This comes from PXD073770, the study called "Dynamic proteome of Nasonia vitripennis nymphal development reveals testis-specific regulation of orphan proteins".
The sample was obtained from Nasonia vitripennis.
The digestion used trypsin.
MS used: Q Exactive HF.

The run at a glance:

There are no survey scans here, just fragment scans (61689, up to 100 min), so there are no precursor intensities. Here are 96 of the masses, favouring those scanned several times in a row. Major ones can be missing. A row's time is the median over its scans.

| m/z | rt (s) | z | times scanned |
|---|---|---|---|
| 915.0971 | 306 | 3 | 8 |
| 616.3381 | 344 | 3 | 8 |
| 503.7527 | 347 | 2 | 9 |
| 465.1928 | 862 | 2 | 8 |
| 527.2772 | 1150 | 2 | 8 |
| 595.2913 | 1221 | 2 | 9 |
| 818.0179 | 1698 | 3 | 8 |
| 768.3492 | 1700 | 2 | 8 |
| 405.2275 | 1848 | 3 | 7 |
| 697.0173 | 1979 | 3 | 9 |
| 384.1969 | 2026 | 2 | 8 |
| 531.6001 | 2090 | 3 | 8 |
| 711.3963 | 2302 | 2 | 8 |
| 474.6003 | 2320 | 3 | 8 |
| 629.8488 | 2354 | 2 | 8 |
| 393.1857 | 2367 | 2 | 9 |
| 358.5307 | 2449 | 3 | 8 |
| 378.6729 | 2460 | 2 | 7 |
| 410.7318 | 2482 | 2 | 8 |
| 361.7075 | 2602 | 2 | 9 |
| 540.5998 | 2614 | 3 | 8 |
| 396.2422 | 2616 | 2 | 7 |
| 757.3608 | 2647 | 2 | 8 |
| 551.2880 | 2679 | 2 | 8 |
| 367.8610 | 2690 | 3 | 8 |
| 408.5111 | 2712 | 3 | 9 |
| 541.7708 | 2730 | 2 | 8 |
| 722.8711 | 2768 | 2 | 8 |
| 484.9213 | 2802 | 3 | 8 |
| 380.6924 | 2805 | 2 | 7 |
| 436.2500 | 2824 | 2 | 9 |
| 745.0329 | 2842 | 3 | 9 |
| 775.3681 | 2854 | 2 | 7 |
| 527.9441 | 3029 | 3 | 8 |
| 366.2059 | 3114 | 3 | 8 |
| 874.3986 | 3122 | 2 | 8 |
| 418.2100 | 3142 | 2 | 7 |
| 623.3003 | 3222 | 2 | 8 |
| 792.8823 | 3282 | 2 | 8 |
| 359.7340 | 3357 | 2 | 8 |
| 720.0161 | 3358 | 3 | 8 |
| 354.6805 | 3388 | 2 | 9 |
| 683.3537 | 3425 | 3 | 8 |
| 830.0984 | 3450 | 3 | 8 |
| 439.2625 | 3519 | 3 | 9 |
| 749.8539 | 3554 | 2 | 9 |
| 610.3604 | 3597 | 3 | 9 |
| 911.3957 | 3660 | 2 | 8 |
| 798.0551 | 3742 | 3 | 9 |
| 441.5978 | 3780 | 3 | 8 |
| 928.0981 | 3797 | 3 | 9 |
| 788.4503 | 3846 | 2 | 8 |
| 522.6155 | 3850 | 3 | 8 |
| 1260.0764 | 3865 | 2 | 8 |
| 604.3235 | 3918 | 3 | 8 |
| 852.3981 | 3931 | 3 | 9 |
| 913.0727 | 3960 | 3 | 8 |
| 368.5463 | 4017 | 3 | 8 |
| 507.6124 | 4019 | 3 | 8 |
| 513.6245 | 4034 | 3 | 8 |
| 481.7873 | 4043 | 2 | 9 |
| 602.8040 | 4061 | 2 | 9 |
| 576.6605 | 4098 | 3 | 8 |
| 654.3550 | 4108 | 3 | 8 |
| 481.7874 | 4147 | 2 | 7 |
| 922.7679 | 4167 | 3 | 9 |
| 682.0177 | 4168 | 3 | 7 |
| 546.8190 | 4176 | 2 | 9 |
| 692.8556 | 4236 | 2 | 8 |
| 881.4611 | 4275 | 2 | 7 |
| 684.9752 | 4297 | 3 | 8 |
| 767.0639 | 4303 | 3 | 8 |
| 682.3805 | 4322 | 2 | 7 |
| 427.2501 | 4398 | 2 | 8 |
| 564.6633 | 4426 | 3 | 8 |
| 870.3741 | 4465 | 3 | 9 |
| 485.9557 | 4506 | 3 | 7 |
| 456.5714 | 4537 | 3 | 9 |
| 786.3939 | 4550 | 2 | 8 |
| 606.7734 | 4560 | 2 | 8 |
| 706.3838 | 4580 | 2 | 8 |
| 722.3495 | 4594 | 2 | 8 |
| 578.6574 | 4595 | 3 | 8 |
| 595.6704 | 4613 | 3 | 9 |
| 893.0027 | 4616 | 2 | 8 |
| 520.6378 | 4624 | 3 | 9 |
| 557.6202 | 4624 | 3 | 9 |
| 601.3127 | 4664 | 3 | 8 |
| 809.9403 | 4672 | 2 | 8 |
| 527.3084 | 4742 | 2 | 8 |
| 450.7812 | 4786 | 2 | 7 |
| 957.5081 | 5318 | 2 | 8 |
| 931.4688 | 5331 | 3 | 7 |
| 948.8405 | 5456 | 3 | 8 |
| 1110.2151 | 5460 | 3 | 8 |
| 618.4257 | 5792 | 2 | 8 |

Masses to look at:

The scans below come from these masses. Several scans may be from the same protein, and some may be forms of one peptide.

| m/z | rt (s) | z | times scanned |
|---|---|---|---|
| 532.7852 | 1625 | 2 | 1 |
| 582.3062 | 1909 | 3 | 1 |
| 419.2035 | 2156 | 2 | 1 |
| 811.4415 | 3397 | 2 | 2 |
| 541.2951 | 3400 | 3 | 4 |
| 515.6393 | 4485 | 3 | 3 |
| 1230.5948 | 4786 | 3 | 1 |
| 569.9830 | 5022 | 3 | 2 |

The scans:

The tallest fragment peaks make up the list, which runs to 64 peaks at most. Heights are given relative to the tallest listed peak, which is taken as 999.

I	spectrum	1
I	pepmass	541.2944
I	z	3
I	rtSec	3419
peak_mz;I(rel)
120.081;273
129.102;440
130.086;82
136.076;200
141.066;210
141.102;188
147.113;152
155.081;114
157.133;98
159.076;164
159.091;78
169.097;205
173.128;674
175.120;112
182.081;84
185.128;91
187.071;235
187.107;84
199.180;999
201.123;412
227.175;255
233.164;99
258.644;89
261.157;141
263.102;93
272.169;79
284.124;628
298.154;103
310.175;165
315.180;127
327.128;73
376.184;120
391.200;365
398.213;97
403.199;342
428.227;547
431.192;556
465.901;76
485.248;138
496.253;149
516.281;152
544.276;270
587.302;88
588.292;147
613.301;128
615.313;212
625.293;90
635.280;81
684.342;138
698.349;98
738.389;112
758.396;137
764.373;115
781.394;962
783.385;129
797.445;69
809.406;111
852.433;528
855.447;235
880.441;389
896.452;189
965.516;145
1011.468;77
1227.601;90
Proposed sequence: LIPADFIAPAQSHNK
Estimated confidence: near certain
Could also be: none in contention
Source protein: Glucose-6-phosphate isomerase (100115189, A0A7M6UW58)
Interpreted peaks: 147.113 is y1+, 261.157 is y2+, 398.213 is y3+, 485.248 is y4+, 613.301 is y5+, 684.342 is y6+, 781.394 is y7+, 391.200 is y7++, 852.433 is y8+, 965.516 is y9+, 1227.601 is y11+, 698.349 is y13++, 465.901 is y13+++, 227.175 is b2+, 738.389 is b14++, 129.102 is y1-H2O+, 130.086 is y1-NH3+, 298.154 is y5-H2O++, 764.373 is y7-NH3+, 199.180 is a2+, 284.124 is internal PAD, 376.184 is internal DFI, 431.192 is internal PADF, 544.276 is internal PADFI, 615.313 is internal PADFIA, 120.081 is immonium F

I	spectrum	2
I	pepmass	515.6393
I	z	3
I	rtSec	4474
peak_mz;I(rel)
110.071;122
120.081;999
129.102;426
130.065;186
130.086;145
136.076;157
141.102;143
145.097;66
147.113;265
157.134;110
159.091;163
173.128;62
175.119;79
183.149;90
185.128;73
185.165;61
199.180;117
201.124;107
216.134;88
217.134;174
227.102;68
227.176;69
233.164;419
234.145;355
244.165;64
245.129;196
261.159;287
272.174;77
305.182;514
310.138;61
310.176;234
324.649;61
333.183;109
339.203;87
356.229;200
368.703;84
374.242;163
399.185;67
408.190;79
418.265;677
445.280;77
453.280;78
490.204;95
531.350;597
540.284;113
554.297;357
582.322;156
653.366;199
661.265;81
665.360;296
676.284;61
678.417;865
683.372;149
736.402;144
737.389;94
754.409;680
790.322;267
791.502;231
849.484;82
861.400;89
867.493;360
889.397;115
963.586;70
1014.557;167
Proposed sequence: KLNPETALFIIASK
Estimated confidence: near certain
Could also be: none in contention
Source protein: Glucose-6-phosphate isomerase (100115189, A0A7M6UW58)
Interpreted peaks: 147.113 is y1+, 234.145 is y2+, 305.182 is y3+, 418.265 is y4+, 531.350 is y5+, 678.417 is y6+, 791.502 is y7+, 963.586 is y9+, 356.229 is b3+, 453.280 is b4+, 582.322 is b5+, 683.372 is b6+, 754.409 is b7+, 867.493 is b8+, 1014.557 is b9+, 129.102 is y1-H2O+, 130.086 is y1-NH3+, 216.134 is y2-H2O+, 201.124 is y4-NH3++, 339.203 is b3-NH3+, 665.360 is b6-H2O+, 333.183 is b6-H2O++, 736.402 is b7-H2O+, 737.389 is b7-NH3+, 368.703 is b7-H2O++, 849.484 is b8-H2O+, 157.134 is internal AL-CO, 185.128 is internal AL, 199.180 is internal II-CO, 227.102 is internal PE, 227.176 is internal II, 233.164 is internal LF-CO, 261.159 is internal LF, 374.242 is internal LFI, 399.185 is internal PETA, 445.280 is internal ALFI, 120.081 is immonium F

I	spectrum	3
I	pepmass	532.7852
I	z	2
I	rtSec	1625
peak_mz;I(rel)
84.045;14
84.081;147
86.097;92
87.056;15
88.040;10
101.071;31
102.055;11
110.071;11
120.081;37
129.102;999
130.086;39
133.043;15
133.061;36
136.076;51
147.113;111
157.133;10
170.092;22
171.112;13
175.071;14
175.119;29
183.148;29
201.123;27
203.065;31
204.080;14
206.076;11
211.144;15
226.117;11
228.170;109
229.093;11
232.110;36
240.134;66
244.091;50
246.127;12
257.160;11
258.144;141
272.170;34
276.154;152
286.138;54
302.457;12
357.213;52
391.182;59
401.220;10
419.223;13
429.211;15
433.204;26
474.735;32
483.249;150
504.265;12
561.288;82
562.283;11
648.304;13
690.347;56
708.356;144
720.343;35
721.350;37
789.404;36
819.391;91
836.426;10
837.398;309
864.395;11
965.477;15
Proposed sequence: VKEFGIDEK
Estimated confidence: near certain
Could also be: none in contention
Source protein: Glucose-6-phosphate isomerase (100115189, A0A7M6UW58)
Interpreted peaks: 147.113 is y1+, 276.154 is y2+, 391.182 is y3+, 504.265 is y4+, 561.288 is y5+, 708.356 is y6+, 837.398 is y7+, 483.249 is y8++, 228.170 is b2+, 357.213 is b3+, 129.102 is y1-H2O+, 130.086 is y1-NH3+, 258.144 is y2-H2O+, 690.347 is y6-H2O+, 819.391 is y7-H2O+, 474.735 is y8-NH3++, 211.144 is b2-NH3+, 171.112 is internal GI, 286.138 is internal GID, 433.204 is internal FGID, 84.045 is immonium E-H2O, 84.081 is immonium K-NH3, 86.097 is immonium L/I, 88.040 is immonium D, 102.055 is immonium E, 120.081 is immonium F

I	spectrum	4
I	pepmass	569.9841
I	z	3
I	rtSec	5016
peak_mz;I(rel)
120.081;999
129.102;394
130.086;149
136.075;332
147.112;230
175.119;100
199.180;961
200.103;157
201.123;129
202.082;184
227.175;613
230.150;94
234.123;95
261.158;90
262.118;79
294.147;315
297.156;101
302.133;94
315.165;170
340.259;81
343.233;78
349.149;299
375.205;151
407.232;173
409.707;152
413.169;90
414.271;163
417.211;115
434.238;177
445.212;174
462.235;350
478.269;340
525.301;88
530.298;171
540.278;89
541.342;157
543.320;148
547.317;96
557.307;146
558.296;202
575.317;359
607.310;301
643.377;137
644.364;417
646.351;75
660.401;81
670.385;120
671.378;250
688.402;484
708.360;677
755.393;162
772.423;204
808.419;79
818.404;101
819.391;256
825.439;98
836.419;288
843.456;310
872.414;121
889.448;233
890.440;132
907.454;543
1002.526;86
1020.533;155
Proposed sequence: ILLSNFLAQTEALM[Oxidation]K
Estimated confidence: near certain
Could also be: none in contention
Source protein: Glucose-6-phosphate isomerase (100115189, A0A7M6UW58)
Interpreted peaks: 147.112 is y1+, 294.147 is y2+, 407.232 is y3+, 478.269 is y4+, 607.310 is y5+, 708.360 is y6+, 836.419 is y7+, 907.454 is y8+, 1020.533 is y9+, 227.175 is b2+, 340.259 is b3+, 688.402 is b6+, 129.102 is y1-H2O+, 130.086 is y1-NH3+, 230.150 is y2-CH4SO+, 343.233 is y3-CH4SO+, 414.271 is y4-CH4SO+, 644.364 is y6-CH4SO+, 772.423 is y7-CH4SO+, 818.404 is y7-H2O+, 819.391 is y7-NH3+, 409.707 is y7-H2O++, 843.456 is y8-CH4SO+, 889.448 is y8-H2O+, 1002.526 is y9-H2O+, 670.385 is b6-H2O+, 671.378 is b6-NH3+, 199.180 is a2+, 200.103 is internal AQ, 201.123 is internal LS, 202.082 is internal SN, 234.123 is internal NF-CO, 261.158 is internal FL, 262.118 is internal NF, 297.156 is internal LSN-H2O, 302.133 is internal TEA, 315.165 is internal LSN, 349.149 is internal SNF, 375.205 is internal NFL, 462.235 is internal LSNF, 120.081 is immonium F

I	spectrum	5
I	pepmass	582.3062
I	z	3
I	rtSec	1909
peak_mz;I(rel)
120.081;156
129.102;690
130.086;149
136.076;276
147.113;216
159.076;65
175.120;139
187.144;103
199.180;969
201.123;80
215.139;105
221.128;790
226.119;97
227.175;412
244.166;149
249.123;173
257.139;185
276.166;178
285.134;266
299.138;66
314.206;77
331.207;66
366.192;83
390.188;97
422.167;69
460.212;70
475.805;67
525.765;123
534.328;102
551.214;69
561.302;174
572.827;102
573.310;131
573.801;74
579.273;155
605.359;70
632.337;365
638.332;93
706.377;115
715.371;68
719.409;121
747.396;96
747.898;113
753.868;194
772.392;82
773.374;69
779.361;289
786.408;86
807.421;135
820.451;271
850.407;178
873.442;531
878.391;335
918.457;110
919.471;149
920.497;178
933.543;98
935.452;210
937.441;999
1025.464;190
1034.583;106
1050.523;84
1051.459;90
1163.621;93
Proposed sequence: TFTTQETITNATSAKK at M+3
Estimated confidence: near certain
Could also be: none in contention
Source protein: Glucose-6-phosphate isomerase (100115189, A0A7M6UW58)
Interpreted peaks: 147.113 is y1+, 534.328 is y5+, 605.359 is y6+, 719.409 is y7+, 820.451 is y8+, 933.543 is y9+, 1034.583 is y10+, 1163.621 is y11+, 747.396 is y14++, 249.123 is b2+, 579.273 is b5+, 129.102 is y1-H2O+, 130.086 is y1-NH3+, 573.310 is y11-H2O++, 573.801 is y11-NH3++, 221.128 is a2+, 120.081 is immonium F, 747.898 is y14++ isotope

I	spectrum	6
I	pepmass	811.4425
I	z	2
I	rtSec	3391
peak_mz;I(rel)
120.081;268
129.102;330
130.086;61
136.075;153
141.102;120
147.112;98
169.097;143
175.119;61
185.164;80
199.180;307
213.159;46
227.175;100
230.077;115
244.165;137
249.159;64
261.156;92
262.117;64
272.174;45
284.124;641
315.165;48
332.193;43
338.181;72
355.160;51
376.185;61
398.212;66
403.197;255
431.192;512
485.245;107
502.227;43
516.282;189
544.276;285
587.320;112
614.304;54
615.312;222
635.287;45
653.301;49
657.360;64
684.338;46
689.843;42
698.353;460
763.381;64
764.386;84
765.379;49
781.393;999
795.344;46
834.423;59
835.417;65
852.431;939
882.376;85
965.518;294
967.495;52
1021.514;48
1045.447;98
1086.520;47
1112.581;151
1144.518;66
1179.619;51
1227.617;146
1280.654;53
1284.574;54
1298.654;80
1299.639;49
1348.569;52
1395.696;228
The same neutral mass as scan 1, in a different charge state and at about the same time. Shared peaks include scan 1's y3+, y4+, y6+, y7+, y8+, y9+, y11+ and y13++.
Proposed sequence: LIPADFIAPAQSHNK
Estimated confidence: near certain
Could also be: none in contention
Source protein: Glucose-6-phosphate isomerase (100115189, A0A7M6UW58)
Interpreted peaks: 147.112 is y1+, 261.156 is y2+, 398.212 is y3+, 485.245 is y4+, 684.338 is y6+, 781.393 is y7+, 852.431 is y8+, 965.518 is y9+, 1112.581 is y10+, 1227.617 is y11+, 614.304 is y11++, 1298.654 is y12+, 1395.696 is y13+, 698.353 is y13++, 227.175 is b2+, 657.360 is b6+, 129.102 is y1-H2O+, 130.086 is y1-NH3+, 763.381 is y7-H2O+, 834.423 is y8-H2O+, 689.843 is y13-NH3++, 199.180 is a2+, 141.102 is internal PA-CO, 169.097 is internal PA, 284.124 is internal PAD, 376.185 is internal DFI, 431.192 is internal PADF, 544.276 is internal PADFI, 615.312 is internal PADFIA, 635.287 is internal PAQSHN, 120.081 is immonium F

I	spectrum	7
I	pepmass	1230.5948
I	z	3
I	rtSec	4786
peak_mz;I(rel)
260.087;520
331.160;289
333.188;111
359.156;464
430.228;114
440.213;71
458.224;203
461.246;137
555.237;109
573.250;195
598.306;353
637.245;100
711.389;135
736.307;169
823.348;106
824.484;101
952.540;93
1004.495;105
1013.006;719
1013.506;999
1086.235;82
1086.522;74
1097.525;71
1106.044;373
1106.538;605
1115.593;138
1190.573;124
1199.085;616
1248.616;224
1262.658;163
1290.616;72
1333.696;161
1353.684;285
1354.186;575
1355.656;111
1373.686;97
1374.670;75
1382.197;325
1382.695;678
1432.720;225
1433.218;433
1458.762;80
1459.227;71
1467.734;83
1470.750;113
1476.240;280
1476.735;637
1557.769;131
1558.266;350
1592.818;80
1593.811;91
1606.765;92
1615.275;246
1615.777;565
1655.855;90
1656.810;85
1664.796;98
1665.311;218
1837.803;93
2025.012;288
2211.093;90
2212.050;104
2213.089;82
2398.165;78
Proposed sequence: SGDVVDYSTGPIVWGEPGTNGQHAFYQLIHQGTR at M+3
Estimated confidence: near certain
Could also be: none in contention
Source protein: Glucose-6-phosphate isomerase (100115189, A0A7M6UW58)
Interpreted peaks: 333.188 is y3+, 461.246 is y4+, 598.306 is y5+, 711.389 is y6+, 824.484 is y7+, 952.540 is y8+, 1115.593 is y9+, 1262.658 is y10+, 1333.696 is y11+, 1470.750 is y12+, 1655.855 is y14+, 2025.012 is y18+, 1013.006 is y18++, 2211.093 is y20+, 1106.044 is y20++, 1199.085 is y21++, 1248.616 is y22++, 1353.684 is y24++, 1382.197 is y25++, 1432.720 is y26++, 1476.240 is y27++, 1557.769 is y28++, 1615.275 is y29++, 1664.796 is y30++, 260.087 is b3+, 359.156 is b4+, 458.224 is b5+, 573.250 is b6+, 736.307 is b7+, 823.348 is b8+, 1290.616 is b13+, 1004.495 is y18-NH3++, 1097.525 is y20-NH3++, 1190.573 is y21-NH3++, 1373.686 is y25-NH3++, 1467.734 is y27-NH3++, 1606.765 is y29-NH3++, 440.213 is b5-H2O+, 555.237 is b6-H2O+, 331.160 is a4+, 430.228 is a5+, 1013.506 is y18++ isotope, 1106.538 is y20++ isotope, 1354.186 is y24++ isotope, 1382.695 is y25++ isotope, 1433.218 is y26++ isotope, 1476.735 is y27++ isotope, 1558.266 is y28++ isotope, 1615.777 is y29++ isotope, 1665.311 is y30++ isotope

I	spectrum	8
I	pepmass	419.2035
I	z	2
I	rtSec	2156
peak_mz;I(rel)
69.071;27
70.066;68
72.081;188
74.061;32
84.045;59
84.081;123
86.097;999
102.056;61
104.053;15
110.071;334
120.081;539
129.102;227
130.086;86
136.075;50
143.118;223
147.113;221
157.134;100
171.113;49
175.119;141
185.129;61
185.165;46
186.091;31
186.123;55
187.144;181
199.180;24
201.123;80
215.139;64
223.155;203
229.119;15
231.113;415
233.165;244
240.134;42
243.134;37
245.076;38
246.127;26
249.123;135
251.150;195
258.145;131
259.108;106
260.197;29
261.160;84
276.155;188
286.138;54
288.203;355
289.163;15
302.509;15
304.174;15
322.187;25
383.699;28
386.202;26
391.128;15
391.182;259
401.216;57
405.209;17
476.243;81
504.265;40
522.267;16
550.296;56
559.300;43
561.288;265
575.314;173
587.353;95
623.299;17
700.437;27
Compared with scan 3, this peptide measures about 227.16 Da lighter. Recurring here: scan 3's y1+, y2+, y3+, y4+ and y5+.
Proposed sequence: EFGIDEK
Estimated confidence: near certain
Could also be: none in contention
Source protein: Glucose-6-phosphate isomerase (100115189, A0A7M6UW58)
Interpreted peaks: 147.113 is y1+, 276.155 is y2+, 391.182 is y3+, 504.265 is y4+, 561.288 is y5+, 129.102 is y1-H2O+, 130.086 is y1-NH3+, 258.145 is y2-H2O+, 259.108 is b2-H2O+, 102.056 is a1+, 249.123 is a2+, 286.138 is internal GID, 84.045 is immonium E-H2O, 84.081 is immonium K-NH3, 86.097 is immonium L/I, 120.081 is immonium F

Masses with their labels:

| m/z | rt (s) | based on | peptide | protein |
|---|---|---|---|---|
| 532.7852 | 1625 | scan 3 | VKEFGIDEK | Glucose-6-phosphate isomerase (A0A7M6UW58) |
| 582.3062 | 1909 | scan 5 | TFTTQETITNATSAKK at M+3 | Glucose-6-phosphate isomerase (A0A7M6UW58) |
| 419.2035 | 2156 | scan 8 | EFGIDEK | Glucose-6-phosphate isomerase (A0A7M6UW58) |
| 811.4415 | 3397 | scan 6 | LIPADFIAPAQSHNK | Glucose-6-phosphate isomerase (A0A7M6UW58) |
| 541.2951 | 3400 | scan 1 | LIPADFIAPAQSHNK | Glucose-6-phosphate isomerase (A0A7M6UW58) |
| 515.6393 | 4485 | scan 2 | KLNPETALFIIASK | Glucose-6-phosphate isomerase (A0A7M6UW58) |
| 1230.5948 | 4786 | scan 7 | SGDVVDYSTGPIVWGEPGTNGQHAFYQLIHQGTR at M+3 | Glucose-6-phosphate isomerase (A0A7M6UW58) |
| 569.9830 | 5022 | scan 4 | ILLSNFLAQTEALM[Oxidation]K | Glucose-6-phosphate isomerase (A0A7M6UW58) |

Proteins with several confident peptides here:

- Scans 1, 2, 3, 4, 5, 6, 7 and 8: 7 peptides of Glucose-6-phosphate isomerase (100115189, A0A7M6UW58). These scans cover residues 201-230, 256-264, 370-418 and 427-441 of its 557 residues.